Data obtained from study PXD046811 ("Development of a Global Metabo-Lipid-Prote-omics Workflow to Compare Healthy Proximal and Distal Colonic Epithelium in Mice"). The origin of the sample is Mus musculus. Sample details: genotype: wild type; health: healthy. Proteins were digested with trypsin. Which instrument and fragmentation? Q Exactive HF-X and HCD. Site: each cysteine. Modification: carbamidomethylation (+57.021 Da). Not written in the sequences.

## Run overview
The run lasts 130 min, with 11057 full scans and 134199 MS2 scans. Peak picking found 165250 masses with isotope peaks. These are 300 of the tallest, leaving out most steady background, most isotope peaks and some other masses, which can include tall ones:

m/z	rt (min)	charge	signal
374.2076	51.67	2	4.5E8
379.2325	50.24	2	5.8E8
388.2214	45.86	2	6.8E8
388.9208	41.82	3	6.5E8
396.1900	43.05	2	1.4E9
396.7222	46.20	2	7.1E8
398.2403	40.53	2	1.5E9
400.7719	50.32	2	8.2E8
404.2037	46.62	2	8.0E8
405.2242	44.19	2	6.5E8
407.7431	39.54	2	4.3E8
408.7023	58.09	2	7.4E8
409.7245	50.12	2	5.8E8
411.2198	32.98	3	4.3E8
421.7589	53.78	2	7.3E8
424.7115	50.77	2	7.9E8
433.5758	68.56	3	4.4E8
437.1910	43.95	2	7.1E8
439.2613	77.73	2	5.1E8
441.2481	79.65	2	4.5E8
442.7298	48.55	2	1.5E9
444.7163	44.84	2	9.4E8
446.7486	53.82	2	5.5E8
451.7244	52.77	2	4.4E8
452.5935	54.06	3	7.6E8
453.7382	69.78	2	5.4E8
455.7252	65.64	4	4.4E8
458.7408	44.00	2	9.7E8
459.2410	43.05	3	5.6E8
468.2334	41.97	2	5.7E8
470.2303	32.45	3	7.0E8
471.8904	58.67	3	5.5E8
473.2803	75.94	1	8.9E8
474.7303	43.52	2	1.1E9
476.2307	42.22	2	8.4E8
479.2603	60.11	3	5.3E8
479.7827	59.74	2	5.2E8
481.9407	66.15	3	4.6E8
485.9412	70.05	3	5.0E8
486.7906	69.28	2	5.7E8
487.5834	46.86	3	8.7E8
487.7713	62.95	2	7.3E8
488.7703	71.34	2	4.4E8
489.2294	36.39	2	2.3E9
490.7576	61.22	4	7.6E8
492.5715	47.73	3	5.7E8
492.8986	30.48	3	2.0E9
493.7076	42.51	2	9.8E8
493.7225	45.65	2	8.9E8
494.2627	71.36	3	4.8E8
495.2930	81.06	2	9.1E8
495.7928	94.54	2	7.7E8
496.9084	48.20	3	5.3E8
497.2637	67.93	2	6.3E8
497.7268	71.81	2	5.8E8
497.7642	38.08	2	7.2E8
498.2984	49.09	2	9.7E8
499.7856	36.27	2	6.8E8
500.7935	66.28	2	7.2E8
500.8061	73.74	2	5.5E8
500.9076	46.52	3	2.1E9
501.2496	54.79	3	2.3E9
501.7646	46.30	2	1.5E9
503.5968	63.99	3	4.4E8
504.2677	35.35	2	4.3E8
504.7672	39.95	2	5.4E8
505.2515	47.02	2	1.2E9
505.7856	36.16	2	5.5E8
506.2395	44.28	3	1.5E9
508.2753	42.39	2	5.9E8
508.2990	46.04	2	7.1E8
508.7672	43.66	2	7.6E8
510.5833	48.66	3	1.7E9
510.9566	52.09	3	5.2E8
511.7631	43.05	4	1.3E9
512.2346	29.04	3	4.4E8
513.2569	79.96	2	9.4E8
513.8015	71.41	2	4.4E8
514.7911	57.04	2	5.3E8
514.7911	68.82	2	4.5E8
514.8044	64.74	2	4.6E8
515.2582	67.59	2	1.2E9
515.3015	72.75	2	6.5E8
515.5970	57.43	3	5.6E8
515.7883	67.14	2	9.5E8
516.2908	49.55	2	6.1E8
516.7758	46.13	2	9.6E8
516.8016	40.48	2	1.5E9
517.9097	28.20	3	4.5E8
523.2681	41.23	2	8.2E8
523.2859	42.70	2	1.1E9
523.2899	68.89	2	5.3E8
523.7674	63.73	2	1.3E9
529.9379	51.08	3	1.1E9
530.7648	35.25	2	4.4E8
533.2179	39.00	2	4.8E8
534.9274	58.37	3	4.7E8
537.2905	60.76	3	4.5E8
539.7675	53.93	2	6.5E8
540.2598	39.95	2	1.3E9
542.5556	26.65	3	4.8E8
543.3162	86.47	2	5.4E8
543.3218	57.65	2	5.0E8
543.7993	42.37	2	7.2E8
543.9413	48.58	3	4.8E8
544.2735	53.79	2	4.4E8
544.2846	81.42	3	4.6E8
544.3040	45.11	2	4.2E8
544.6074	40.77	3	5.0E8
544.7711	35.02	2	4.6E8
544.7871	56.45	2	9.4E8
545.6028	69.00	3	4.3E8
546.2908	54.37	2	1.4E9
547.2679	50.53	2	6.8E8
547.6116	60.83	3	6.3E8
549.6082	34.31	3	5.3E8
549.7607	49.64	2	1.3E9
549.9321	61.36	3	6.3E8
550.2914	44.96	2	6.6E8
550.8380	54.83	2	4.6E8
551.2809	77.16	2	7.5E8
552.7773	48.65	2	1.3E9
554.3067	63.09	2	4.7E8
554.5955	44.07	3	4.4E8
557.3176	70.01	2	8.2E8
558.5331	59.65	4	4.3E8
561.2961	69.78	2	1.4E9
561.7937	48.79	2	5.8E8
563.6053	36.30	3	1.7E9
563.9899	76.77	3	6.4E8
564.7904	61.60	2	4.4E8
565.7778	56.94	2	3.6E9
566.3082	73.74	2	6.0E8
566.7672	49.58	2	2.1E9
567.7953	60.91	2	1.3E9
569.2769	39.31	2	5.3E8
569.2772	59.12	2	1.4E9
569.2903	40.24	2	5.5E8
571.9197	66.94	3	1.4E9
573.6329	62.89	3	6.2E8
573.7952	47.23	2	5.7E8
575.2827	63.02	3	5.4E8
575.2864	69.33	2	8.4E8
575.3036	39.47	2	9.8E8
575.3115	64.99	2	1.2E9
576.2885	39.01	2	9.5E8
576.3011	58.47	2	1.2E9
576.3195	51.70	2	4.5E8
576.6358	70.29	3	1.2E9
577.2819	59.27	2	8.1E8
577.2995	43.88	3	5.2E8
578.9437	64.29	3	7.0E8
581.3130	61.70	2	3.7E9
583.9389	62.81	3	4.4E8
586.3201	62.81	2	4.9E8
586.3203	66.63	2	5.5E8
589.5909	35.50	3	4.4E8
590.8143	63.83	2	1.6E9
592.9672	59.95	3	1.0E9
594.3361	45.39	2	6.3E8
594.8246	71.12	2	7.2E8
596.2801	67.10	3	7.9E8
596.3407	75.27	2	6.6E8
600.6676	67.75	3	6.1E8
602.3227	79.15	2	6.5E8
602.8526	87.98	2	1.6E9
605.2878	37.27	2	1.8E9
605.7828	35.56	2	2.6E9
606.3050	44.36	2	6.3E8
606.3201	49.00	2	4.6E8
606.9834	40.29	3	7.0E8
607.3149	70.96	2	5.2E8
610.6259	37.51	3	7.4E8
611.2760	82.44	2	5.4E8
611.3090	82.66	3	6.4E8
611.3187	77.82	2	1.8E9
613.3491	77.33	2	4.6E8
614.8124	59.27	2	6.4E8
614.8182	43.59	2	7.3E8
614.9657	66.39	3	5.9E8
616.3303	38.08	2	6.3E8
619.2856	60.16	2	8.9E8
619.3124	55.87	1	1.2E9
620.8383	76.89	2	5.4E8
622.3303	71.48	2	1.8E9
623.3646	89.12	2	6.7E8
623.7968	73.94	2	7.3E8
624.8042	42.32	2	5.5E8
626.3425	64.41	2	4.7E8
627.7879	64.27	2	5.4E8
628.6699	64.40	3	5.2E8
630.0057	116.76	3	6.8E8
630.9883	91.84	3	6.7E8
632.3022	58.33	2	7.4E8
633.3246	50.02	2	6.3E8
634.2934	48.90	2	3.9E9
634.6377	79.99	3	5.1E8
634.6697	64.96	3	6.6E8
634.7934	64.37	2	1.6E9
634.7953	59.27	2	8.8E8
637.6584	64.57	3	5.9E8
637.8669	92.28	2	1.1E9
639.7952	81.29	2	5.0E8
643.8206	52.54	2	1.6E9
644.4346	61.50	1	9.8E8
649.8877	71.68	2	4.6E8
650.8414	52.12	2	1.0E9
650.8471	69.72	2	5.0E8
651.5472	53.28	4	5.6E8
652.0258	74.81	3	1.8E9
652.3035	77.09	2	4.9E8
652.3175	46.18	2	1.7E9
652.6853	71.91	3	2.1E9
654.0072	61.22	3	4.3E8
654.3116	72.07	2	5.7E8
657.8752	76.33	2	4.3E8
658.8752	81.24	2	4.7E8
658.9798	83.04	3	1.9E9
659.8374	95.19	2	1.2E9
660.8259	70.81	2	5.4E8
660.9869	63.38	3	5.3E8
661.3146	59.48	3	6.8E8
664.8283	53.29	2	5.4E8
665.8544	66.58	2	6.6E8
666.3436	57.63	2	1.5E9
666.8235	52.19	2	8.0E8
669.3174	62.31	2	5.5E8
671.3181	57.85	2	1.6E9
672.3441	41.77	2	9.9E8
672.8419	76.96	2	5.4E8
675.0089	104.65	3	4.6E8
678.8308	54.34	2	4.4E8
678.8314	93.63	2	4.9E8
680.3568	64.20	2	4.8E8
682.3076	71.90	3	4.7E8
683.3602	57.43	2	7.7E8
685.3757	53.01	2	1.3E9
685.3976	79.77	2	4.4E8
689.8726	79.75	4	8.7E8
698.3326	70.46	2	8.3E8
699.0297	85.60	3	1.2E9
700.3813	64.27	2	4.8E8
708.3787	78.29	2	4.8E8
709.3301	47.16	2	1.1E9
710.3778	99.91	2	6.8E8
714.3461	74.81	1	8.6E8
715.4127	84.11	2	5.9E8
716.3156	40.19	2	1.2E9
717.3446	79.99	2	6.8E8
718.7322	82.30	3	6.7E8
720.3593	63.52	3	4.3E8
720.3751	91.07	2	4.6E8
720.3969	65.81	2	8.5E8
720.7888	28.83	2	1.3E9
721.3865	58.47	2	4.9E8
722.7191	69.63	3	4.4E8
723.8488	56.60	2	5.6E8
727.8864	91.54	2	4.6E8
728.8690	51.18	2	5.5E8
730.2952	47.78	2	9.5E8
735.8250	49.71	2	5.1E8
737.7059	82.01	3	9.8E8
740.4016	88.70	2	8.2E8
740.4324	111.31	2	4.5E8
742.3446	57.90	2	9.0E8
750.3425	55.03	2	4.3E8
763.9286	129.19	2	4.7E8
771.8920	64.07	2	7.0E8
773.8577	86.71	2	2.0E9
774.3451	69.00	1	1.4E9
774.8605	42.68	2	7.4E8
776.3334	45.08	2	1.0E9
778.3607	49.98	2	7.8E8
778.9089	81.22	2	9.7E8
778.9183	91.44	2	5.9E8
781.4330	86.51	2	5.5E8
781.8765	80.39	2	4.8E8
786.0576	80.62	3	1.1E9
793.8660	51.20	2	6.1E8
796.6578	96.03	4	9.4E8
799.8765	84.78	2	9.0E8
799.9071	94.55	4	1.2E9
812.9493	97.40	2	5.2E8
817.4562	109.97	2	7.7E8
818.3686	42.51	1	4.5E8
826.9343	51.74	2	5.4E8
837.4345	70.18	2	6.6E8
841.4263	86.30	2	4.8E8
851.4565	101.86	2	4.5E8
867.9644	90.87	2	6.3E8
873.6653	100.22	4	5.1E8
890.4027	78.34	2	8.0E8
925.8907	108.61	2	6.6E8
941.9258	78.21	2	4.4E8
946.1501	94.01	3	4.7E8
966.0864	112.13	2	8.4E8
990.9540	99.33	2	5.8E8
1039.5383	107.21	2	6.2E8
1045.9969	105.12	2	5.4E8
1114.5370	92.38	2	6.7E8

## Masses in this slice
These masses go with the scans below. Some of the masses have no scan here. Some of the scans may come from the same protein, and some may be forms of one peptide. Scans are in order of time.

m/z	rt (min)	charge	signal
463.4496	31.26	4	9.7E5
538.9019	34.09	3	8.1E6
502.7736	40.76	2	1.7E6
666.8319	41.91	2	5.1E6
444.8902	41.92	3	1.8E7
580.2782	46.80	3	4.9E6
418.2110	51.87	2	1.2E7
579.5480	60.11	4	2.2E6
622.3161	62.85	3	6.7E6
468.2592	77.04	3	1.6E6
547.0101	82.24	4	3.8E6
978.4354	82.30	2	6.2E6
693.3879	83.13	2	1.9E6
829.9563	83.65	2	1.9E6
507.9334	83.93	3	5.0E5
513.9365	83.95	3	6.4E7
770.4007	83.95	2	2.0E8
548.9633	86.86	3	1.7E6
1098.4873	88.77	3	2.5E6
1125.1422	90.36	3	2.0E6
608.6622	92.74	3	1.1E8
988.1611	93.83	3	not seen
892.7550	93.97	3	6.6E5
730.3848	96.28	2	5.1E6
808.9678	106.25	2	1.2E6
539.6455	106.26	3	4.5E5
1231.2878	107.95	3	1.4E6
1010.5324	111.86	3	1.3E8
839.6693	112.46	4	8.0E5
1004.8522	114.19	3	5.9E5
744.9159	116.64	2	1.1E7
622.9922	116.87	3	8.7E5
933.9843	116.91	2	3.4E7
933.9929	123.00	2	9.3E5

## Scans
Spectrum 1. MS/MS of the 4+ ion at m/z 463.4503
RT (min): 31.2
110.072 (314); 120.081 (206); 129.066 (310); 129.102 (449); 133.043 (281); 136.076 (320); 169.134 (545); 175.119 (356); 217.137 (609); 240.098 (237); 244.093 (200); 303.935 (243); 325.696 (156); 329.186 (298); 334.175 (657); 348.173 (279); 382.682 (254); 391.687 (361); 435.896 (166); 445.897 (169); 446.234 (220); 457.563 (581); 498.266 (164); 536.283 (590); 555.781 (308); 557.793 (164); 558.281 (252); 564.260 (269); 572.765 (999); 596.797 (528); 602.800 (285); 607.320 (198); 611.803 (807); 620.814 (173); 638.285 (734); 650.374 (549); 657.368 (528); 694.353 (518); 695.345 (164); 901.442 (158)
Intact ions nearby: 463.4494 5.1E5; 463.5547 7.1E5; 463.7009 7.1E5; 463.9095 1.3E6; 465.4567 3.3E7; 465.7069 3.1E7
Best hit: CEECGKGFTSASSFQR
Assignment confidence: 0.90
From: Zinc finger protein 111 (Zfp111, Q9R164)
Fragment matches:
120.08  immonium F
133.04  a1
175.12  y1
348.17  y6 2+
382.68  y7-H2O 2+
391.69  y7 2+
564.26  y15 3+
695.35  y6

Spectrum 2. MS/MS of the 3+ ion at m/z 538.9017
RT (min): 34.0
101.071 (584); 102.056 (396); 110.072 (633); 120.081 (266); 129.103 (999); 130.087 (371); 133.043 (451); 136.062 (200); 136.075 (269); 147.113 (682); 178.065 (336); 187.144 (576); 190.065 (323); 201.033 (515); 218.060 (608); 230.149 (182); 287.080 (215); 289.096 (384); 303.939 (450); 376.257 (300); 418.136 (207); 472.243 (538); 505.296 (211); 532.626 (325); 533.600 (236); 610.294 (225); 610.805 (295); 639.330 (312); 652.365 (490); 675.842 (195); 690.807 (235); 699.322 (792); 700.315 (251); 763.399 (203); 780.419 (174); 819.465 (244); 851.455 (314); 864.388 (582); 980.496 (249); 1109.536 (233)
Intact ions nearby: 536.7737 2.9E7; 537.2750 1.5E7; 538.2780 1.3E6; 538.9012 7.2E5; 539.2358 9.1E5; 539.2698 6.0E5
Best hit: GCCQEEAQFETKK
Assignment confidence: 0.99
From: Selenoprotein F (Selenof, Q9ERR7)
Fragment matches:
101.07  immonium Q
102.06  immonium E
120.08  immonium F
129.10  y1-H2O
130.09  y1-NH3
133.04  immonium C(cam)
147.11  y1
190.07  a2
218.06  b2
376.26  y3
418.14  int(CQE)
505.30  y4
610.29  y10-H2O 2+
610.81  y10-NH3 2+
652.37  y5
690.81  y11-NH3 2+
699.32  y11 2+
763.40  y6-NH3
780.42  y6
851.46  y7
980.50  y8
1109.54  y9

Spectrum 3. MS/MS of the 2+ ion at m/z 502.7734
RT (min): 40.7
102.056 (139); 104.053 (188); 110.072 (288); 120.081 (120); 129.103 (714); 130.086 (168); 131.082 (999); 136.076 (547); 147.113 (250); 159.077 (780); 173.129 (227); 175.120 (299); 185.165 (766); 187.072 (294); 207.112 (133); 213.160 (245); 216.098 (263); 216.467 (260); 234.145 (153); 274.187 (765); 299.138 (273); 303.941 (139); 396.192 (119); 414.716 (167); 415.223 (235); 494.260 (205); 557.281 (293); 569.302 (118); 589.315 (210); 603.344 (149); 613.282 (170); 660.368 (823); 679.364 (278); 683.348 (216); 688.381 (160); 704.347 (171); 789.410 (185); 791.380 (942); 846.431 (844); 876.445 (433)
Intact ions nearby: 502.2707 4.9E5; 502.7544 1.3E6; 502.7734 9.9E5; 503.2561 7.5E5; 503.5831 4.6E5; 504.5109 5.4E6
Best hit: KGMVMVSPR
Assignment confidence: 0.90
From: GTP-binding protein 1 (Gtpbp1, O08582)
Fragment matches:
104.05  immonium M
175.12  y1
494.26  precursor-NH3 2+
589.32  y5
688.38  y6
876.45  y8

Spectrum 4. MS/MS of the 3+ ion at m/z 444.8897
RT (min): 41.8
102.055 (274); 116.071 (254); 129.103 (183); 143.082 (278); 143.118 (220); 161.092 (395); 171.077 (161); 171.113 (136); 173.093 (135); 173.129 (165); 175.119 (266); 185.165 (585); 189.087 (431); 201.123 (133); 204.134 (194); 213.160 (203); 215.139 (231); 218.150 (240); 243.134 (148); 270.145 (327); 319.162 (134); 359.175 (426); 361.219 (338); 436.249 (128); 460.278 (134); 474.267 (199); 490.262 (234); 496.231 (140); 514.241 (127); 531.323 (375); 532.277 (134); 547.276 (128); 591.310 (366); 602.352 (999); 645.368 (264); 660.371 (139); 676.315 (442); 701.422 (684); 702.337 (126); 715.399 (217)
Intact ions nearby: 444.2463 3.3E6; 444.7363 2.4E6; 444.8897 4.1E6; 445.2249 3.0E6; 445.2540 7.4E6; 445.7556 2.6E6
Best hit: QHTFVETESVR
Assignment confidence: 0.90
From: Coatomer subunit delta (Arcn1, Q5XJY5)
Fragment matches:
102.06  immonium E
175.12  y1
361.22  y3
490.26  y4
496.23  b4-H2O
514.24  b4
591.31  y5
702.34  y6-H2O

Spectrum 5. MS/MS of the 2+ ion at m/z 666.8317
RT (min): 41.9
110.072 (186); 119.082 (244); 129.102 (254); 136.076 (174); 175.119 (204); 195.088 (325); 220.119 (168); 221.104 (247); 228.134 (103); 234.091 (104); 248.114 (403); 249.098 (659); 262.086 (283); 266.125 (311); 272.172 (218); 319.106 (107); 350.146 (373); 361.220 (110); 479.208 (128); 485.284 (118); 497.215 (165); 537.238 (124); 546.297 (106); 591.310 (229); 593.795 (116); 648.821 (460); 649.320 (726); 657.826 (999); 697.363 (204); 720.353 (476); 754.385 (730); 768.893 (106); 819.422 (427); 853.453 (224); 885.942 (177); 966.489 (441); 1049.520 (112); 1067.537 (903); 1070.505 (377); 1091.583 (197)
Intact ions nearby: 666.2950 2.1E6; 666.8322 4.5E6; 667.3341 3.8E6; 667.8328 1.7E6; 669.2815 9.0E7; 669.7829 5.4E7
The same neutral mass as scan 4, in a different charge state and at about the same time. The peaks in common include that scan's y1, y3 and y5.
Best hit: QHTFVETESVR
Assignment confidence: 0.99
From: Coatomer subunit delta (Arcn1, Q5XJY5)
Fragment matches:
110.07  immonium H
175.12  y1
248.11  b2-H2O
249.10  b2-NH3
266.13  b2
350.15  b3-NH3
361.22  y3
497.22  b4-NH3
591.31  y5
593.80  y10-H2O 2+
657.83  precursor-H2O 2+
720.35  y6
819.42  y7
966.49  y8
1049.52  y9-H2O
1067.54  y9

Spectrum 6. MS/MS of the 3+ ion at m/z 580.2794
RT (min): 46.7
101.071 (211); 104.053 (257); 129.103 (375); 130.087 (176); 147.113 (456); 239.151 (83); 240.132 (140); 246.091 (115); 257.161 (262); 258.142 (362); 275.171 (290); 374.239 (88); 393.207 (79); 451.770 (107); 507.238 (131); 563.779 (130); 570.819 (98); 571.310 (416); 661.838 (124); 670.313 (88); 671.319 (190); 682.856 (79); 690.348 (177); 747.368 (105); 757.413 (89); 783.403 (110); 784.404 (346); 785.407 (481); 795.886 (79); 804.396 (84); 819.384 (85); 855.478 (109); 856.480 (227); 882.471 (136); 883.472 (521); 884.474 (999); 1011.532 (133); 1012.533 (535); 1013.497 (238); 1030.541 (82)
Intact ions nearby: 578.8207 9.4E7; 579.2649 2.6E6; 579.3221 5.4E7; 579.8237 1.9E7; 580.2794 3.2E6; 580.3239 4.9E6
Best hit: MNNGPVLGHEEEVGTR
Assignment confidence: 0.90
From: Type 2 lactosamine alpha-2,3-sialyltransferase (St3gal6, Q8VIB3)
Fragment matches:
104.05  immonium M
246.09  b2
507.24  y9 2+
563.78  y10 2+
661.84  y12 2+
690.35  y6
747.37  y14 2+
795.89  y15-NH3 2+
804.40  y15 2+
819.38  y7

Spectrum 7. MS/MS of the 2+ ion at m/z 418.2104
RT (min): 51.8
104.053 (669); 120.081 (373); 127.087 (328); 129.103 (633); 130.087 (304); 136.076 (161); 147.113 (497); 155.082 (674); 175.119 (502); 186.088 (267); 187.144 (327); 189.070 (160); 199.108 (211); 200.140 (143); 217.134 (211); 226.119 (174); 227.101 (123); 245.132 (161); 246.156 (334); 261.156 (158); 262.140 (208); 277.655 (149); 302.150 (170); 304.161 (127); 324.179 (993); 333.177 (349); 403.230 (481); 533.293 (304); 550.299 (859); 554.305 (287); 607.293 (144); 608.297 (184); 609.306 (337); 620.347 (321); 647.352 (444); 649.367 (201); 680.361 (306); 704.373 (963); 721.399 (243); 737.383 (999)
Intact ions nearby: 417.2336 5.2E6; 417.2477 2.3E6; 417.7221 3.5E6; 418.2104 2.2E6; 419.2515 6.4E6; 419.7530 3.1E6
Best hit: MGPFVER
Assignment confidence: 0.99
From: EH domain-containing protein 2 (Ehd2, Q8BH64)
Fragment matches:
104.05  immonium M
120.08  immonium F
175.12  y1
189.07  b2
302.15  int(GPF)
304.16  y2
324.18  y5 2+
403.23  y3
550.30  y4
647.35  y5
704.37  y6

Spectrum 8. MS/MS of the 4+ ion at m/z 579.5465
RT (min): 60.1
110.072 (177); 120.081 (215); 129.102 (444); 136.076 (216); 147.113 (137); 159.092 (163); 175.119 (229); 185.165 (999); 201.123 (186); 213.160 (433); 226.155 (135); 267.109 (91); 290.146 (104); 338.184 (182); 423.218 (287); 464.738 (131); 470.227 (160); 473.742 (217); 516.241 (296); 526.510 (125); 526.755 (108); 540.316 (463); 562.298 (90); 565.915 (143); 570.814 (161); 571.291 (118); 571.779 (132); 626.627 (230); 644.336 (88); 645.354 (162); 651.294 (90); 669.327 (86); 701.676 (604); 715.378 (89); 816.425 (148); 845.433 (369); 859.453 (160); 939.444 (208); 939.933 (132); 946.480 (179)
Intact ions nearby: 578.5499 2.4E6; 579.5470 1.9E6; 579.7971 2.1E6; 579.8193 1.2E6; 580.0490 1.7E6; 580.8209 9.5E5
Best hit: LVPKHEEEAFTAFTAKPEDR
Assignment confidence: 0.90
From: Small ribosomal subunit protein mS34 (Mrps34, Q9JIK9)
Fragment matches:
110.07  immonium H
120.08  immonium F
175.12  y1
185.17  a2
213.16  b2
226.16  int(PK)
267.11  int(HE)
290.15  y2
470.23  int(KPED)
516.24  y4
526.51  y18 4+
626.63  y16 3+
644.34  y5
669.33  y17 3+
701.68  y18 3+
715.38  y6
816.43  y7
939.44  y16 2+

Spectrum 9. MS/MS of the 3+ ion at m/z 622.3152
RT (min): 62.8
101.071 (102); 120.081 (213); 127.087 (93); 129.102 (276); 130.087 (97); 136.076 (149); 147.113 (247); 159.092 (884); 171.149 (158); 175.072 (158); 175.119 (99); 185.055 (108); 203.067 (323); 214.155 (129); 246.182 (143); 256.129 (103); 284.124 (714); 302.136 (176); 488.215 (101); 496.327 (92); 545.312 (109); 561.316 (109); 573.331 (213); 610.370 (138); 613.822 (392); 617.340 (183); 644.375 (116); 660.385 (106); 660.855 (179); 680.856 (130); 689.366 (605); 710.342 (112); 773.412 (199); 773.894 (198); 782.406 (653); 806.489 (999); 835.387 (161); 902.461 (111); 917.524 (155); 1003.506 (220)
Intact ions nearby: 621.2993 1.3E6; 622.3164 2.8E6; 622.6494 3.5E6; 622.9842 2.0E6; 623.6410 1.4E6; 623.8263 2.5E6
Best hit: DSVWGSGGGQQPVNHLVK
Assignment confidence: 0.99
From: Programmed cell death protein 4 (Pdcd4, Q61823)
Fragment matches:
101.07  immonium Q
129.10  y1-H2O
130.09  y1-NH3
147.11  y1
159.09  immonium W
175.07  a2
185.06  b2-H2O
203.07  b2
246.18  y2
284.12  b3-H2O
302.14  b3
488.22  b4
496.33  y4
561.32  int(PVNHL)
610.37  y5
617.34  y12 2+
660.39  int(PVNHLV)
660.86  y13 2+
680.86  y14-NH3 2+
689.37  y14 2+
773.89  y15-NH3 2+
782.41  y15 2+
806.49  y7
917.52  y8-NH3

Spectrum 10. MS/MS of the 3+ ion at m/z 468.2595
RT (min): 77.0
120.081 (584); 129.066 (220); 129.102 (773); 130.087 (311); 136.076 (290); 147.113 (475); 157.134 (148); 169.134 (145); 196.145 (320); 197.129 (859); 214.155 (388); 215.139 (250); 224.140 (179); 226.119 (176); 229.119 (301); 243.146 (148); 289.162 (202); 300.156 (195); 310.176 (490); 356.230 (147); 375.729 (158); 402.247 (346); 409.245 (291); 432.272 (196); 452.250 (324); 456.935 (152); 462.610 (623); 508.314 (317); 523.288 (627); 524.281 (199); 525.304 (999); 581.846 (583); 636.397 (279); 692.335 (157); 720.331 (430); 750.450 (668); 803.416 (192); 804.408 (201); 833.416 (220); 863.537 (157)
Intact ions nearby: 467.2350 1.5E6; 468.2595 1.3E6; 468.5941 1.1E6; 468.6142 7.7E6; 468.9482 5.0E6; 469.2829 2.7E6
Best hit: KLNPFGNT[Dehydrated]FLNR
Assignment confidence: 0.35
From: EH domain-containing protein 2 (Ehd2, Q8BH64), if the peptide is right
Fragment matches:
120.08  immonium F
289.16  y2
356.23  b3
402.25  y3
803.42  y7

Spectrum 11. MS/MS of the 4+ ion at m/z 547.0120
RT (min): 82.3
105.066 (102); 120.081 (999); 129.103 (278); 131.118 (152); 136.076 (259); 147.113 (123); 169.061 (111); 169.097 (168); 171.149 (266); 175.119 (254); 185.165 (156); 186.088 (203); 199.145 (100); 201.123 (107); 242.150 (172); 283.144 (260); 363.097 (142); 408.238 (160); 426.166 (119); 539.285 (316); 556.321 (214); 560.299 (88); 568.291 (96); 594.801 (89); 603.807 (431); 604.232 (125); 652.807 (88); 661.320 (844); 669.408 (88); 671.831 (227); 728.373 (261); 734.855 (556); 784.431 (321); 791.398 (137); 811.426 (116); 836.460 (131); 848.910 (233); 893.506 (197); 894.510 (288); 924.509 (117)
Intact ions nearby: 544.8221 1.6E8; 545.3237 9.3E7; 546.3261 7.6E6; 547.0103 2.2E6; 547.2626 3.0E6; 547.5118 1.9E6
Best hit: LQSCDLFDEFDRVPCKR
Assignment confidence: 0.99
From: Type 2 lactosamine alpha-2,3-sialyltransferase (St3gal6, Q8VIB3)
Fragment matches:
120.08  immonium F
175.12  y1
242.15  b2
363.10  int(SCD)
408.24  y6 2+
539.29  y8 2+
560.30  y4
594.80  y9-H2O 2+
603.81  y9 2+
652.81  y10-NH3 2+
661.32  y10 2+
734.86  y11 2+
791.40  y12 2+
848.91  y13 2+
Apparently also in the isolation window: YFDLGLPNR/2 at m/z 547.79, with b3 426.17, y5 556.32, y6 669.41, y7 784.43

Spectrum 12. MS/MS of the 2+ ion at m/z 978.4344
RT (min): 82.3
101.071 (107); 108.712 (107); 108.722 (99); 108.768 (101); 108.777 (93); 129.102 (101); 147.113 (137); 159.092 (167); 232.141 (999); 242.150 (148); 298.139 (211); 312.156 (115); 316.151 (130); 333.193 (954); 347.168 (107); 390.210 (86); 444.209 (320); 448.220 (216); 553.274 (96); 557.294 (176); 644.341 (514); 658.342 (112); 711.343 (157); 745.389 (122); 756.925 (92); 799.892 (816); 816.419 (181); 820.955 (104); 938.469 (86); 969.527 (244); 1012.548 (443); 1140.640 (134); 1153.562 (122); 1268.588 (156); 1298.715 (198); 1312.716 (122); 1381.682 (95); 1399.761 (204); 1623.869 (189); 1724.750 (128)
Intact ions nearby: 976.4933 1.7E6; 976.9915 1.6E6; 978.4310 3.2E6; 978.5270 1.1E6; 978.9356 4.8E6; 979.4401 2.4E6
Best hit: [Acetyl]-EEGDFSGSSVRSEVTDGR
Assignment confidence: 0.60
From: Sperm microtubule associated protein 2-like (Spmap2l, Q9DA15), if the peptide is right
Fragment matches:
232.14  y2
347.17  y3
448.22  y4
553.27  y10 2+
1724.75  b16
Apparently also in the isolation window: LAQDFLDSQNLSAYNTR/2 at m/z 978.48, with y3 390.21, y6 711.34, y8 938.47, y10 1153.56, y11 1268.59, y12 1381.68

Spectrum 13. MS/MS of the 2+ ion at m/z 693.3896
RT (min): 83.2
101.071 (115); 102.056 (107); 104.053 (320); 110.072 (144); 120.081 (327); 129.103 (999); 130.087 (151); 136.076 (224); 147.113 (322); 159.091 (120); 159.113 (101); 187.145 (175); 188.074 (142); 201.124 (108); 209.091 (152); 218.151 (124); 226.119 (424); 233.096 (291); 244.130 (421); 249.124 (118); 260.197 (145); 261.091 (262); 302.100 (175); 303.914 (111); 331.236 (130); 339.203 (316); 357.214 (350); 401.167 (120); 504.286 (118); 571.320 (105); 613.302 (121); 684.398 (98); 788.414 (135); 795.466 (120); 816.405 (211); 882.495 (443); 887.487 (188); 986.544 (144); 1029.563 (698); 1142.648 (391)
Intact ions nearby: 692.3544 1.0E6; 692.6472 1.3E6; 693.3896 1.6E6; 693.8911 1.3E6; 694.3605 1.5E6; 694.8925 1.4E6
Best hit: DKLFSYTSIALK
Assignment confidence: 0.99
From: NHL repeat-containing protein 2 (Nhlrc2, Q8BZW8)
Fragment matches:
120.08  immonium F
129.10  y1-H2O
130.09  y1-NH3
136.08  immonium Y
147.11  y1
201.12  int(SI)
226.12  b2-H2O
244.13  b2
260.20  y2
331.24  y3
339.20  b3-H2O
357.21  b3
504.29  b4
795.47  y7
882.50  y8
1029.56  y9
1142.65  y10

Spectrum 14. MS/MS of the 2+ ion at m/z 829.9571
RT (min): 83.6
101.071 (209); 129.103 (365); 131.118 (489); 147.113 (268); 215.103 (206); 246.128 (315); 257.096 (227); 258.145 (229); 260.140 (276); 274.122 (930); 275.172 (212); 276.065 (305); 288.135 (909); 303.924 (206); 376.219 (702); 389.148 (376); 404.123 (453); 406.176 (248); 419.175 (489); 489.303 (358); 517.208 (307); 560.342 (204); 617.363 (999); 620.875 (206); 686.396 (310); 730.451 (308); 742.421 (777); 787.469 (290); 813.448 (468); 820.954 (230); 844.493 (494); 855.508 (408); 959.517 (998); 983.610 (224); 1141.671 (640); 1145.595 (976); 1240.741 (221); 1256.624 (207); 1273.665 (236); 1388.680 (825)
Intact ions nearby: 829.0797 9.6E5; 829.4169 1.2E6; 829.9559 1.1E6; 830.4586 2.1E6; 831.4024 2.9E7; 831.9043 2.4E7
Best hit: TWMVGTKLPNSVLGR
Assignment confidence: 0.90
From: EH domain-containing protein 2 (Ehd2, Q8BH64)
Fragment matches:
258.15  int(VGT)
260.14  a2
288.14  b2
419.18  b3
620.88  y12 2+
686.40  y13 2+
742.42  y7
820.95  precursor-H2O 2+
855.51  y8
983.61  y9
1141.67  y11
1240.74  y12

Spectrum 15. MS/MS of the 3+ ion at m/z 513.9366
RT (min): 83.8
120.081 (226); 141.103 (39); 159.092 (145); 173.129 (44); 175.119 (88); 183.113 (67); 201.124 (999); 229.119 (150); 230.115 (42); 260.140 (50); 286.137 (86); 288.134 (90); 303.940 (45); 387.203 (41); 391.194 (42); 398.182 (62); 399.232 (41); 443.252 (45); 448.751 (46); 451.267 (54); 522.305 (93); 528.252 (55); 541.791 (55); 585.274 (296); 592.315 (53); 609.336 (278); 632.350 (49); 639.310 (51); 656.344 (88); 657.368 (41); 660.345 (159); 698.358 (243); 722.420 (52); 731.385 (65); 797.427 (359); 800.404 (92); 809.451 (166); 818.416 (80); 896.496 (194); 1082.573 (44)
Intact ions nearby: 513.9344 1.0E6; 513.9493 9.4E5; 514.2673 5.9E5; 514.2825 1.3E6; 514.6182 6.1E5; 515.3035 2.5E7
Best hit: DLGATWVVLGHSER
Assignment confidence: 0.99
From: Triosephosphate isomerase (Tpi1, P17751)
Fragment matches:
159.09  immonium W
175.12  y1
201.12  a2
229.12  b2
230.12  int(GAT)
260.14  int(TW-CO)
286.14  b3
288.13  int(TW)
387.20  int(TWV)
391.19  y3
448.75  y8 2+
528.25  y4
541.79  y9 2+
585.27  y5
592.32  y10 2+
656.34  y12 2+
698.36  y6
797.43  y7
896.50  y8
1082.57  y9
Apparently also in the isolation window: RLENFASLSALYR/3 at m/z 513.95, with b3 399.23, y3 451.27, y4 522.31, y5 609.34, b5 660.35, y6 722.42, b6 731.39, y7 809.45, b7 818.42

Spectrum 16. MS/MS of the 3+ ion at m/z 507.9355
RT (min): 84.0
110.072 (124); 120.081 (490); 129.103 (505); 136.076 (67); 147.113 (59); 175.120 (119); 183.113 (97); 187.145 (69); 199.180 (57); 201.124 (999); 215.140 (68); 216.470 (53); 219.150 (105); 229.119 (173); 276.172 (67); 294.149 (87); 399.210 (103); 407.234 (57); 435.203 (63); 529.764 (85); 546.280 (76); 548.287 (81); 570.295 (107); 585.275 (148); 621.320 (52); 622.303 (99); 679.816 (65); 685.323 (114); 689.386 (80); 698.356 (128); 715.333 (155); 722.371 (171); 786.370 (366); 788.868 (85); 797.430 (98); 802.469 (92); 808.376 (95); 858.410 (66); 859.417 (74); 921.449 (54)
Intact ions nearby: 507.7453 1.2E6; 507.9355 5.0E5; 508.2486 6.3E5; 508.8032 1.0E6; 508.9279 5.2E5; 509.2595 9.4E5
Best hit: DLGAT[Dehydrated]WVVLGHSER
Assignment confidence: 0.35
From: Triosephosphate isomerase (Tpi1, P17751), if the peptide is right
Fragment matches:
110.07  immonium H
175.12  y1
201.12  a2
229.12  b2
585.28  y5
698.36  y6
797.43  y7

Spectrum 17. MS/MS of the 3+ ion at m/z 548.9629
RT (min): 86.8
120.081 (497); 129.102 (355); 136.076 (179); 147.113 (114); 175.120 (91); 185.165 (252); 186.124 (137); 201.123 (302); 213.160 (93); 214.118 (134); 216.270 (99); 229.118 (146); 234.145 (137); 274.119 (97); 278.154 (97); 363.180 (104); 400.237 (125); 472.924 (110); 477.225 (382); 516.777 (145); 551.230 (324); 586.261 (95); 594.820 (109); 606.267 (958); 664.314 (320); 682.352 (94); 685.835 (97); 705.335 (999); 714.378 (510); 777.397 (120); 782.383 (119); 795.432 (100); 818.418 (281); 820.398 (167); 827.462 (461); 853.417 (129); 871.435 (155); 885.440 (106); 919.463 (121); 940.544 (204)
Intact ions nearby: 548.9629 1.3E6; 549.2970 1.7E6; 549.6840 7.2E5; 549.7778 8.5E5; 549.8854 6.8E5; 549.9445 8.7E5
Best hit: GKAGATLDILVENMGR
Assignment confidence: 0.99
From: Beta-galactosidase (Glb1, P23780)
Fragment matches:
175.12  y1
185.17  int(LV-CO)
186.12  b2
201.12  int(LD-CO)
213.16  int(LV)
229.12  int(LD)
363.18  y3
477.23  y4
606.27  y5
705.34  y6
714.38  b8
818.42  y7
827.46  b9
940.54  b10

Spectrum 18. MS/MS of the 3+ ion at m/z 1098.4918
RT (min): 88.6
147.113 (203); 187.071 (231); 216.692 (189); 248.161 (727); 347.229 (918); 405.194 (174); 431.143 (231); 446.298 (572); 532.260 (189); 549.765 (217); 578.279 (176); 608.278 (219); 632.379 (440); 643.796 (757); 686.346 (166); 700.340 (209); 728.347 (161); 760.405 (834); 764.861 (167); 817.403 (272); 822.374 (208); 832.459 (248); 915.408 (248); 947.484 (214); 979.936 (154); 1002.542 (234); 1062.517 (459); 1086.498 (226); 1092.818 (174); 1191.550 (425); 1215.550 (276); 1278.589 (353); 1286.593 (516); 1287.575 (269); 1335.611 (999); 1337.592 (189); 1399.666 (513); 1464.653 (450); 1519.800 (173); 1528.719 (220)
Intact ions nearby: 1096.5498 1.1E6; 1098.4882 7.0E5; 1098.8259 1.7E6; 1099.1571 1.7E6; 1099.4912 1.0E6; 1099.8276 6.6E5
Best hit: MGPFVERGPDEAIEDGEEGSEDDAEWVVTK
Assignment confidence: 0.99
From: EH domain-containing protein 2 (Ehd2, Q8BH64)
Fragment matches:
147.11  y1
187.07  int(GE)
248.16  y2
347.23  y3
431.14  int(EDGE)
446.30  y4
532.26  b5
608.28  b11 2+
632.38  y5
643.80  b12 2+
700.34  b13 2+
764.86  b14 2+
817.40  b7
822.37  b15 2+
832.46  y7
915.41  b17 2+
947.48  y8
979.94  b18 2+
1062.52  y9
1086.50  b10
1092.82  precursor-NH3 3+
1191.55  y10
1215.55  b11
1278.59  y11
1286.59  b12
1335.61  y12
1399.67  b13
1464.65  y13
1528.72  b14

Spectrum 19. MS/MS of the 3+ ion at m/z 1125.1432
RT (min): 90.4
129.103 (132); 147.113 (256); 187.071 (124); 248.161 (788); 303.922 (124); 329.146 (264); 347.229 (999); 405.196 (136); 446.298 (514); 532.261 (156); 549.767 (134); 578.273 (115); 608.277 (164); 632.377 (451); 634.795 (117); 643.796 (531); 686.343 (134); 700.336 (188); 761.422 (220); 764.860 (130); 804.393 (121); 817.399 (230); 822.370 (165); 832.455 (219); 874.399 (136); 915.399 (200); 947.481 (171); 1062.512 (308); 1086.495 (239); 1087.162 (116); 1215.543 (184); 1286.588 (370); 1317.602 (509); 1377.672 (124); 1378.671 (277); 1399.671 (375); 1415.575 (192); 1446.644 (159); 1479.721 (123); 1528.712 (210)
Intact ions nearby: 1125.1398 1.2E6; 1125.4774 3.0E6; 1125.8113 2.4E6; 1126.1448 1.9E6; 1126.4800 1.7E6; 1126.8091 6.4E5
Against scan 18, this peptide measures about 79.95 Da heavier. The peaks in common include scan 18's y1, y2, y3, y4, y5, y7, y8 and y9. Moved by the same mass: scan 18's y12 to 1415.58.
Best hit: MGPFVERGPDEAIEDGEEGS[Phospho]EDDAEWVVTK
Assignment confidence: 0.98
From: EH domain-containing protein 2 (Ehd2, Q8BH64)
Fragment matches:
129.10  y1-H2O
147.11  y1
187.07  int(GE)
248.16  y2
347.23  y3
446.30  y4
532.26  b5
608.28  b11 2+
632.38  y5
634.80  b12-H2O 2+
643.80  b12 2+
700.34  b13 2+
761.42  y6
764.86  b14 2+
817.40  b7
822.37  b15 2+
832.46  y7
915.40  b17 2+
947.48  y8
1062.51  y9
1086.50  b10
1215.54  b11
1286.59  b12
1317.60  y12-H3PO4
1399.67  b13
1415.58  y12
1446.64  y13-H3PO4
1528.71  b14

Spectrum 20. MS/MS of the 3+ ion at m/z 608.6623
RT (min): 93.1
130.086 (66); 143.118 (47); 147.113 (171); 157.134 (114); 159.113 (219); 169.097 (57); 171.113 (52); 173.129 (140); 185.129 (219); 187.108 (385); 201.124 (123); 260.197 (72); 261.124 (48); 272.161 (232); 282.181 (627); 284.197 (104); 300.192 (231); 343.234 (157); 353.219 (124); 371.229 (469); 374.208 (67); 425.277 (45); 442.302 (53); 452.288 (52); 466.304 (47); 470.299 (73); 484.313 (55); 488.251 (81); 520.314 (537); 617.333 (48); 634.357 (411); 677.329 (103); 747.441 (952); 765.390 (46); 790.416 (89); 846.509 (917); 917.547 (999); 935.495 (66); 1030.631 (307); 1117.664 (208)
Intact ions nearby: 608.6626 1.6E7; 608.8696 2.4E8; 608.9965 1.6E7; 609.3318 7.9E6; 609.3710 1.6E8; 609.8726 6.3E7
Best hit: VSHALAEGLGVIACIGEK
Assignment confidence: 0.90
From: Triosephosphate isomerase (Tpi1, P17751)
Fragment matches:
130.09  y1-NH3
147.11  y1
159.11  a2
169.10  b2-H2O
187.11  b2
677.33  y6
765.39  b8
790.42  y7
935.50  b10
Apparently also in the isolation window: VSLAVLNPYIK/2 at m/z 608.87, with y2 260.20, b3 300.19, b4 371.23, b5 470.30, y4 520.31, y5 634.36, y6 747.44, y7 846.51, y8 917.55, y9 1030.63, y10 1117.66

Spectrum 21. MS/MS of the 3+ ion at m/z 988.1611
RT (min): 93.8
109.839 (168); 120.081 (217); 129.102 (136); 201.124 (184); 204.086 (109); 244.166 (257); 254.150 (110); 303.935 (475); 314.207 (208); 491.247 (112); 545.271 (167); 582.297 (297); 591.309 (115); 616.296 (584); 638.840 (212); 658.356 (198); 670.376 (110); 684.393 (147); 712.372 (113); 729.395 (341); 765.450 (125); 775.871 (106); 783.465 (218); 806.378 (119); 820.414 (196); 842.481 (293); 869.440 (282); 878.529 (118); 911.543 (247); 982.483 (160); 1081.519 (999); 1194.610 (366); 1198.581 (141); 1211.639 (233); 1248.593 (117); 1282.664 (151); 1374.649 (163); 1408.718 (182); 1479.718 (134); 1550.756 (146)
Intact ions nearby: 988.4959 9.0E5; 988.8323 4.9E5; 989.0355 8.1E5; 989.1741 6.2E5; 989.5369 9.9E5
Best hit: KGPGMENPVAVTIFFGANDSSLKDENPK
Assignment confidence: 0.60
From: Isoamyl acetate-hydrolyzing esterase 1 homolog (Iah1, Q9DB29), if the peptide is right
Fragment matches:
120.08  immonium F
129.10  y1-H2O
244.17  y2
491.25  b10 2+
582.30  b12-H2O 2+
591.31  b12 2+
638.84  b13-H2O 2+
712.37  y6-H2O
982.48  precursor-NH3 3+
1374.65  y13

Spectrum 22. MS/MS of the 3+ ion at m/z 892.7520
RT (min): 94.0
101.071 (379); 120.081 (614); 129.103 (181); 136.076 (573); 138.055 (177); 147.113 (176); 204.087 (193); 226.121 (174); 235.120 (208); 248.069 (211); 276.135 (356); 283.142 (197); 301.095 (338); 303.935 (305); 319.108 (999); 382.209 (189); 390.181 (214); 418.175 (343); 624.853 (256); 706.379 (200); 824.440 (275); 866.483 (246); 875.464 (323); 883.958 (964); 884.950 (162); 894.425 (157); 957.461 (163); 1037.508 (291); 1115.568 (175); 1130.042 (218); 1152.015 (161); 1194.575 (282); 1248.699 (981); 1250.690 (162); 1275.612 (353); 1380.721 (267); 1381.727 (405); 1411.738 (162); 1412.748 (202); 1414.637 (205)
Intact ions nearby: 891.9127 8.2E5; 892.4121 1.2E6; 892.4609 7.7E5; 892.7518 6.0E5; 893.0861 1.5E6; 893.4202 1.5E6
Best hit: CSAVWSEDGCIYPATITSIDFKR
Assignment confidence: 0.90
From: Survival motor neuron protein (Smn1, P97801)
Fragment matches:
120.08  immonium F
136.08  immonium Y
248.07  b2
301.10  b3-H2O
319.11  b3
390.18  a4
418.18  b4
624.85  y11 2+
706.38  y12 2+
866.48  y7
1130.04  y19 2+
1248.70  y11
1411.74  y12
1412.75  y12 M+1

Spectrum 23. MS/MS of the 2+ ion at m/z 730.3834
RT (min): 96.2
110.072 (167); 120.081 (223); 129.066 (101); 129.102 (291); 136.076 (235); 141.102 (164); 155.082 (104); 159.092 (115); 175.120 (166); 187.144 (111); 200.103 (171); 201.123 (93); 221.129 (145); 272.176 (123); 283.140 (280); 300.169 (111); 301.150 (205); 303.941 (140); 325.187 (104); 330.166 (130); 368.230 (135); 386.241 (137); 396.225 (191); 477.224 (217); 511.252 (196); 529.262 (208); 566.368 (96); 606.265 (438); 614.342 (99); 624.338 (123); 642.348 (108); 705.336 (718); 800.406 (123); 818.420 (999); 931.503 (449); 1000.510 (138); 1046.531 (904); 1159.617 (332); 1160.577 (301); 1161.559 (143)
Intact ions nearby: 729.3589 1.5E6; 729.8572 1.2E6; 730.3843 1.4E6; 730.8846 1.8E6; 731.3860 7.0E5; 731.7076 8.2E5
Compared with scan 17, this peptide measures about 185.11 Da lighter. Shared peaks include scan 17's y1, y4, y5, y6 and y7. Shifted by that mass: that scan's b8 to 529.26 (b6 here), b9 to 642.35 (b7 here).
Best hit: AGATLDILVENMGR
Assignment confidence: 0.99
From: Beta-galactosidase (Glb1, P23780)
Fragment matches:
129.07  b2
175.12  y1
200.10  b3
283.14  b4-H2O
301.15  b4
330.17  int(TLD)
396.23  b5-H2O
477.22  y4
511.25  b6-H2O
529.26  b6
606.27  y5
624.34  b7-H2O
642.35  b7
705.34  y6
800.41  y7-H2O
818.42  y7
931.50  y8
1046.53  y9
1159.62  y10

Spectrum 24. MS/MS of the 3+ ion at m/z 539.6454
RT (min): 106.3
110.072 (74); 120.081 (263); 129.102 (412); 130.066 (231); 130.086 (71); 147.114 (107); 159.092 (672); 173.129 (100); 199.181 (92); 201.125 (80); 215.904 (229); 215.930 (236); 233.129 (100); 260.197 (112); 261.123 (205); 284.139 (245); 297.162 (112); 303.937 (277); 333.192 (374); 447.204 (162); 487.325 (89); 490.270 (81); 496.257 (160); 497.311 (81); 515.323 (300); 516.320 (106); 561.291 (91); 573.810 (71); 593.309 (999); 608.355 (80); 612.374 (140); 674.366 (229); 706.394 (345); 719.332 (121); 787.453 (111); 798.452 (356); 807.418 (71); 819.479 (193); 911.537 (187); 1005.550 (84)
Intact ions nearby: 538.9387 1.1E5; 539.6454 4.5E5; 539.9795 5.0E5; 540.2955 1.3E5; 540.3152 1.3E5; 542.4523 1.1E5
Best hit: KVSSLPWLLPYWK
Assignment confidence: 0.99
From: Isoamyl acetate-hydrolyzing esterase 1 homolog (Iah1, Q9DB29)
Fragment matches:
129.10  y1-H2O
130.09  y1-NH3
147.11  y1
159.09  immonium W
173.13  int(SL-CO)
201.13  int(SL)
233.13  int(PY-CO)
261.12  int(PY)
284.14  int(PW)
297.16  y4 2+
333.19  y2
447.20  int(PYW)
487.33  a5
496.26  y3
497.31  b5-H2O
515.32  b5
593.31  y4
608.36  y9 2+
612.37  b6
706.39  y5
798.45  b7
819.48  y6
911.54  b8
1005.55  y7

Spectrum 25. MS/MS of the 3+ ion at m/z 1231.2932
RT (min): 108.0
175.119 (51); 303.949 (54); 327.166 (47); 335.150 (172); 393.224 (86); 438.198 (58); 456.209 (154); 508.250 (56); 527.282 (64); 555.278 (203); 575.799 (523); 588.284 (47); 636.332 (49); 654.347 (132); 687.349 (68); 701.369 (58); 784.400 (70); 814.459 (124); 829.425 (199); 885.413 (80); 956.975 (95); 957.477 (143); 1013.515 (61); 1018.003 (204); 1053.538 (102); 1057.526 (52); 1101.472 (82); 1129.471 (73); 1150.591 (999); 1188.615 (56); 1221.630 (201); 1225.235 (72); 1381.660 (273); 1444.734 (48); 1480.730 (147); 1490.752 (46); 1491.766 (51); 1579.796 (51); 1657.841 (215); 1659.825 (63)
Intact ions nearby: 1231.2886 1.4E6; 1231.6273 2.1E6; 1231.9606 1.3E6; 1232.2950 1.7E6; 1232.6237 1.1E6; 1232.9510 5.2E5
Best hit: KCLGELICTLNAANVPAGTEVVCAPPTAYIDFAR
Assignment confidence: 0.90
From: Triosephosphate isomerase (Tpi1, P17751)
Fragment matches:
175.12  y1
327.17  int(PAGT)
393.22  y3
456.21  int(PAGTE)
508.25  y4
555.28  int(PAGTEV)
575.80  y10 2+
588.28  b5
687.35  b12 2+
701.37  b6
784.40  y6
829.43  b15 2+
1018.00  y19 2+
1053.54  y9
1057.53  b9-H2O
1150.59  y10
1188.62  b10
1221.63  y11
1381.66  y12
1444.73  b13
1480.73  y13
1579.80  y14
1657.84  b15

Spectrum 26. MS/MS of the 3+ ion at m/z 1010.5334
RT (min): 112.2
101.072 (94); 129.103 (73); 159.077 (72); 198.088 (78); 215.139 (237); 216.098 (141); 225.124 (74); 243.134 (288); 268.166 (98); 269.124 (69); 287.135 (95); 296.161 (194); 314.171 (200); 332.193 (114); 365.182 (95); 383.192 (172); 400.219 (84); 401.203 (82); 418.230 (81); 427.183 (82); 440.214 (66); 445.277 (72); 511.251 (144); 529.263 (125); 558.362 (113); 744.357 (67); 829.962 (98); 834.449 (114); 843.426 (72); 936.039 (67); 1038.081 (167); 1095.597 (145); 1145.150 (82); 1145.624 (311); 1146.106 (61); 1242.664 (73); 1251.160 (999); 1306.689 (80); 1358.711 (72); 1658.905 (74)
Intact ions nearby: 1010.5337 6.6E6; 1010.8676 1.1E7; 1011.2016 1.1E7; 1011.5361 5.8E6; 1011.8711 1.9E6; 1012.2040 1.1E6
Best hit: ELASQPDVDGFLVGGASLKPEFVDIINAK
Assignment confidence: 0.90
From: Triosephosphate isomerase (Tpi1, P17751)
Fragment matches:
101.07  immonium Q
129.10  y1-H2O
159.08  int(AS)
198.09  int(SQ-H2O)
215.14  a2
216.10  int(SQ)
225.12  b2-H2O
243.13  b2
269.12  int(ASQ-H2O)
287.14  int(ASQ)
296.16  b3-H2O
314.17  b3
332.19  y3
383.19  b4-H2O
400.22  int(LASQ)
401.20  b4
427.18  int(PDVD)
440.21  int(QPDV)
445.28  y4
511.25  b5-H2O
529.26  b5
558.36  y5
829.96  y16 2+
936.04  y18 2+
1038.08  y20 2+
1095.60  y21 2+
1145.62  y10
1242.66  y24-NH3 2+
1251.16  y24 2+
1306.69  y25-NH3 2+
1358.71  y26 2+
1658.91  y16

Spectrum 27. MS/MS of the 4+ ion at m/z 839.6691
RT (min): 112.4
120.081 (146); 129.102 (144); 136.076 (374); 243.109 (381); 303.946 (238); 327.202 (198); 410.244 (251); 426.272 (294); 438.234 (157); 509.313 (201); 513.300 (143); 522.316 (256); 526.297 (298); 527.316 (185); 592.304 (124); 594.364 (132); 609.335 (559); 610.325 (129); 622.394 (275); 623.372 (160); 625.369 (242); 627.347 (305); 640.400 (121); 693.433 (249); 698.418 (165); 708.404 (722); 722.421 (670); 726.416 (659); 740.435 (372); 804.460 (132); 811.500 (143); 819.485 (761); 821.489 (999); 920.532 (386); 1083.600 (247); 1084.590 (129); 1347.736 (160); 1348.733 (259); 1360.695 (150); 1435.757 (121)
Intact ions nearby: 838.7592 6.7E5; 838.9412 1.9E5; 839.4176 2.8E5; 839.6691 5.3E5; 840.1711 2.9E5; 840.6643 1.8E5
Best hit: GKSQAFLEMASEEAAVTMINYYTPVTPHLR with an M+1 precursor
Assignment confidence: 0.60
From: Polypyrimidine tract-binding protein 3 (Ptbp3, Q8BHD7), if the peptide is right
Fragment matches:
120.08  immonium F
136.08  immonium Y
410.24  y7 2+
522.32  y4
623.37  y5
722.42  y6
819.49  y7
920.53  y8
1083.60  y9
1360.70  y11

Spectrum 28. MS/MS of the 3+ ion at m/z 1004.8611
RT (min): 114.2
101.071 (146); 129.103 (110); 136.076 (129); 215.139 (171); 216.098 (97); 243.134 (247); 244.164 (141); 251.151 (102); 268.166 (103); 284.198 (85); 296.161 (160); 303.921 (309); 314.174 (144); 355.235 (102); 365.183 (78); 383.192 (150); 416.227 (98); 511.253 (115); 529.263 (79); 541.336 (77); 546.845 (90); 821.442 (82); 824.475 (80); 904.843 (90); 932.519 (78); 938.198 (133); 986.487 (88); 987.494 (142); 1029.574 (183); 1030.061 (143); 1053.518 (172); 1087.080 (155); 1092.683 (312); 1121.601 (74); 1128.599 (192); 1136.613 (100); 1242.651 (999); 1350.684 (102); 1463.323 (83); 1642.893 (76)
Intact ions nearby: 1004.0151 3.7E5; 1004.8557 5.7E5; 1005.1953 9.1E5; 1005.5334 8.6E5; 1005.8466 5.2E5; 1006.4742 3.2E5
Best hit: ELASQPDVDGFLVGGASLKPEFVDIIN[Ammonia-loss]AK
Assignment confidence: 0.35
From: Triosephosphate isomerase (Tpi1, P17751), if the peptide is right
Fragment matches:
101.07  immonium Q
129.10  y1-H2O
215.14  a2
216.10  int(SQ)
243.13  b2
296.16  b3-H2O
314.17  b3
383.19  b4-H2O
511.25  b5-H2O
529.26  b5
541.34  y5
821.44  y16 2+
1029.57  y20 2+
1087.08  y21 2+
1128.60  y10
1136.61  y22 2+
1242.65  y24 2+

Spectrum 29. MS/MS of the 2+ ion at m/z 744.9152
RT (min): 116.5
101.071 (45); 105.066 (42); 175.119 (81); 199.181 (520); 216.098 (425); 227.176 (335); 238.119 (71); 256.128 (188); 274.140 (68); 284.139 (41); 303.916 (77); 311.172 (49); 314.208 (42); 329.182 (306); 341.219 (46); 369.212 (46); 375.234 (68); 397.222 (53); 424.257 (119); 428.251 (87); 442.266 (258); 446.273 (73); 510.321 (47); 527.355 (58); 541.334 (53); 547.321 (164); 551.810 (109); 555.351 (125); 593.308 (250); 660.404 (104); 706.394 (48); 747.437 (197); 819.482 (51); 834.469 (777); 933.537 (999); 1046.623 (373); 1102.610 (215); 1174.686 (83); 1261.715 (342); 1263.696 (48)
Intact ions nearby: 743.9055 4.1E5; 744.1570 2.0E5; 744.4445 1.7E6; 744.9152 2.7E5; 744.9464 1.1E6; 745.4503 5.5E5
Against scan 24, the neutral mass is about 128.10 Da lighter. The peaks in common include that scan's y4, y5 and y6.
Best hit: VSSLPWLLPYWK
Assignment confidence: 0.90
From: Isoamyl acetate-hydrolyzing esterase 1 homolog (Iah1, Q9DB29)
Fragment matches:
256.13  b3-H2O
274.14  b3
369.21  b4-H2O
551.81  y8 2+
593.31  y4
706.39  y5
819.48  y6
1102.61  y8

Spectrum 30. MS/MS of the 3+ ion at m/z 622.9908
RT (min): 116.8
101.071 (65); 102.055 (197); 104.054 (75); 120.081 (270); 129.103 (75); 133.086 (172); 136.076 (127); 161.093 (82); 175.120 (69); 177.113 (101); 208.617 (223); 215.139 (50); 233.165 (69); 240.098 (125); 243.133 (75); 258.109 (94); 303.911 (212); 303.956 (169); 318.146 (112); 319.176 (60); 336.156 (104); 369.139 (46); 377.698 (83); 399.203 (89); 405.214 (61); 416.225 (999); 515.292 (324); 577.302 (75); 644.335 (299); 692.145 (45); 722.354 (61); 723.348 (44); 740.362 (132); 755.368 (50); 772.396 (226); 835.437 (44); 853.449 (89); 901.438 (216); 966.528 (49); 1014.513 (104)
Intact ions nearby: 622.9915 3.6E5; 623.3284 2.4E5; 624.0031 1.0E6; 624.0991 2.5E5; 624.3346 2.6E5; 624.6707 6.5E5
Best hit: TSFIQYLLEQEVPGSR
Assignment confidence: 0.99
From: EH domain-containing protein 2 (Ehd2, Q8BH64)
Fragment matches:
101.07  immonium Q
102.06  immonium E
120.08  immonium F
136.08  immonium Y
161.09  a2
175.12  y1
208.62  y4 2+
215.14  int(LE-CO)
240.10  int(EQ-H2O)
243.13  int(LE)
258.11  int(EQ)
318.15  b3-H2O
319.18  y3
336.16  b3
377.70  y7-H2O 2+
399.20  y4-NH3
405.21  int(IQY)
416.23  y4
515.29  y5
577.30  b5
644.34  y6
722.35  b6-H2O
723.35  b6-NH3
740.36  b6
755.37  y7-NH3
772.40  y7
835.44  b7-H2O
853.45  b7
901.44  y8
966.53  b8
1014.51  y9

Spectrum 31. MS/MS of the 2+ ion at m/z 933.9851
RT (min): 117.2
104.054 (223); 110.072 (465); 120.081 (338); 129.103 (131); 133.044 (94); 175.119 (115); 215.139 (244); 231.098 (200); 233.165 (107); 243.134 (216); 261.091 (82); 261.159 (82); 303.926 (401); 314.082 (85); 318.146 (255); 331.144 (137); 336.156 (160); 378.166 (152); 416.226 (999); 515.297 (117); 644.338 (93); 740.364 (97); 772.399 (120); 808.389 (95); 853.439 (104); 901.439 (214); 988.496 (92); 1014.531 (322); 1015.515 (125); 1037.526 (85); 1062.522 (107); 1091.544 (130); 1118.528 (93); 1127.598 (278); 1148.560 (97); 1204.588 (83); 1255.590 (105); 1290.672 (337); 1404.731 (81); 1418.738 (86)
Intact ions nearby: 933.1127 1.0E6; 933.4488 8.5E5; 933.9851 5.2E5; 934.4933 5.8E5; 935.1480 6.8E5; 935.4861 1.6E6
Same neutral mass as scan 30, at another charge and at about the same time. The peaks in common include that scan's b7, y1, y4, y5, y6, y7, y8 and y9.
Best hit: TSFIQYLLEQEVPGSR
Assignment confidence: 0.99
From: EH domain-containing protein 2 (Ehd2, Q8BH64)
Fragment matches:
120.08  immonium F
175.12  y1
215.14  int(LE-CO)
233.17  int(FI-CO)
243.13  int(LE)
261.16  int(FI)
318.15  b3-H2O
336.16  b3
416.23  y4
515.30  y5
644.34  y6
740.36  b6
772.40  y7
853.44  b7
901.44  y8
1014.53  y9
1127.60  y10
1290.67  y11
1418.74  y12

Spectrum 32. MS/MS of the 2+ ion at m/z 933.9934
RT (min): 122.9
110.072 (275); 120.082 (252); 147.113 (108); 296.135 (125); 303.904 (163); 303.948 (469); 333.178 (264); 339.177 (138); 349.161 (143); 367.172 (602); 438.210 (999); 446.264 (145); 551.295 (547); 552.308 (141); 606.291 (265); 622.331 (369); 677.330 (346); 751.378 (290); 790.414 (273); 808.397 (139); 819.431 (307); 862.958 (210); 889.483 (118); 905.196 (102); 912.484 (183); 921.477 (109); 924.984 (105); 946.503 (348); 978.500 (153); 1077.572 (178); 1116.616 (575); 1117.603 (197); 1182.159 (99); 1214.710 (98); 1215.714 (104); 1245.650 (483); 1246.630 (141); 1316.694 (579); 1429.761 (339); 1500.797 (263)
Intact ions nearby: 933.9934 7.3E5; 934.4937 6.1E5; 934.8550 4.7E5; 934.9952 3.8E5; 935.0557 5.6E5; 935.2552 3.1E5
Against scan 20, the neutral mass is about 43.01 Da heavier. The peaks in common include that scan's y1, y6 and y7. Shifted by that mass: that scan's b8 to 808.40, b10 to 978.50.
Best hit: [Carbamyl]-VSHALAEGLGVIACIGEK
Assignment confidence: 0.90
From: Triosephosphate isomerase (Tpi1, P17751)
Fragment matches:
110.07  immonium H
147.11  y1
296.14  int(SHA)
333.18  y3
339.18  a3
349.16  b3-H2O
367.17  b3
438.21  b4
446.26  y4
551.30  b5
606.29  y5
622.33  b6
677.33  y6
751.38  b7
790.41  y7
808.40  b8
819.43  y16 2+
862.96  y17 2+
889.48  y8
921.48  b9
924.98  precursor-H2O 2+
946.50  y9
978.50  b10
1077.57  b11
1116.62  y11
1245.65  y12
1316.69  y13
1429.76  y14
1500.80  y15

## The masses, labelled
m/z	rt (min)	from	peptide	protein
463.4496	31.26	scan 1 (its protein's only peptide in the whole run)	CEECGKGFTSASSFQR	Zfp111 (rests on one peptide)
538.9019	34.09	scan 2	GCCQEEAQFETKK	Selenof
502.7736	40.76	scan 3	KGMVMVSPR	Gtpbp1
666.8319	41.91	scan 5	QHTFVETESVR	Arcn1
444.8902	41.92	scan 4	QHTFVETESVR	Arcn1
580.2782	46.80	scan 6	MNNGPVLGHEEEVGTR	St3gal6
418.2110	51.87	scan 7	MGPFVER	Ehd2
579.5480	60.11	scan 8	LVPKHEEEAFTAFTAKPEDR	Mrps34
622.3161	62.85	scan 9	DSVWGSGGGQQPVNHLVK	Pdcd4
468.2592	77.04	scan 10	KLNPFGNT[Dehydrated]FLNR (only a guess)	Ehd2, if the peptide is right
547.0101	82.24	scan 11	LQSCDLFDEFDRVPCKR	St3gal6
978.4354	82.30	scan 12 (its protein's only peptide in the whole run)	[Acetyl]-EEGDFSGSSVRSEVTDGR (uncertain)	Spmap2l, if the peptide is right (rests on one peptide)
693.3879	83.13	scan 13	DKLFSYTSIALK	Nhlrc2
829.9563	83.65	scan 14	TWMVGTKLPNSVLGR	Ehd2
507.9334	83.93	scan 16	DLGAT[Dehydrated]WVVLGHSER (only a guess)	Tpi1, if the peptide is right
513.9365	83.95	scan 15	DLGATWVVLGHSER	Tpi1
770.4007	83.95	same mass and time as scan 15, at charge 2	DLGATWVVLGHSER	Tpi1
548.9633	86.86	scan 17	GKAGATLDILVENMGR	Glb1
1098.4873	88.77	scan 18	MGPFVERGPDEAIEDGEEGSEDDAEWVVTK	Ehd2
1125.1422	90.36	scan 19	MGPFVERGPDEAIEDGEEGS[Phospho]EDDAEWVVTK	Ehd2
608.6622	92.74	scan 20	VSHALAEGLGVIACIGEK	Tpi1
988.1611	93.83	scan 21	KGPGMENPVAVTIFFGANDSSLKDENPK (uncertain)	Iah1, if the peptide is right
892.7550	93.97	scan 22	CSAVWSEDGCIYPATITSIDFKR	Smn1
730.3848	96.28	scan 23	AGATLDILVENMGR	Glb1
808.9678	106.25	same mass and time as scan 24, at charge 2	KVSSLPWLLPYWK	Iah1
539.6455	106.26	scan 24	KVSSLPWLLPYWK	Iah1
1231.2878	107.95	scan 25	KCLGELICTLNAANVPAGTEVVCAPPTAYIDFAR	Tpi1
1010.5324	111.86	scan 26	ELASQPDVDGFLVGGASLKPEFVDIINAK	Tpi1
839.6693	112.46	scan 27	GKSQAFLEMASEEAAVTMINYYTPVTPHLR with an M+1 precursor (uncertain)	Ptbp3, if the peptide is right
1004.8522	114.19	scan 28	ELASQPDVDGFLVGGASLKPEFVDIIN[Ammonia-loss]AK (only a guess)	Tpi1, if the peptide is right
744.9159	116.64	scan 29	VSSLPWLLPYWK	Iah1
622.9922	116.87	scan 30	TSFIQYLLEQEVPGSR	Ehd2
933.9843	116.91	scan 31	TSFIQYLLEQEVPGSR	Ehd2
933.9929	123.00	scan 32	[Carbamyl]-VSHALAEGLGVIACIGEK	Tpi1

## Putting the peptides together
- Scans 6 and 11: 2 peptides of Type 2 lactosamine alpha-2,3-sialyltransferase (St3gal6, Q8VIB3). These scans cover residues 101-117 and 145-160 of its 329 residues.
- Scans 7, 14, 18, 19, 30 and 31: 4 peptides of EH domain-containing protein 2 (Ehd2, Q8BH64). These scans cover residues 72-87, 419-448 and 474-488 of its 543 residues. Scan 10 may belong here too.
- Scans 15, 20, 25, 26 and 32: 4 peptides of Triosephosphate isomerase (Tpi1, P17751). These scans cover residues 20-53, 86-99, 114-131 and 220-248 of its 249 residues. Scans 16 and 28 may belong here too.
- Scans 17 and 23: 2 peptides of Beta-galactosidase (Glb1, P23780). These scans cover residues 469-484 of its 647 residues.
- Scans 24 and 29: 2 peptides of Isoamyl acetate-hydrolyzing esterase 1 homolog (Iah1, Q9DB29). These scans cover residues 220-232 of its 249 residues. Scan 21 may belong here too.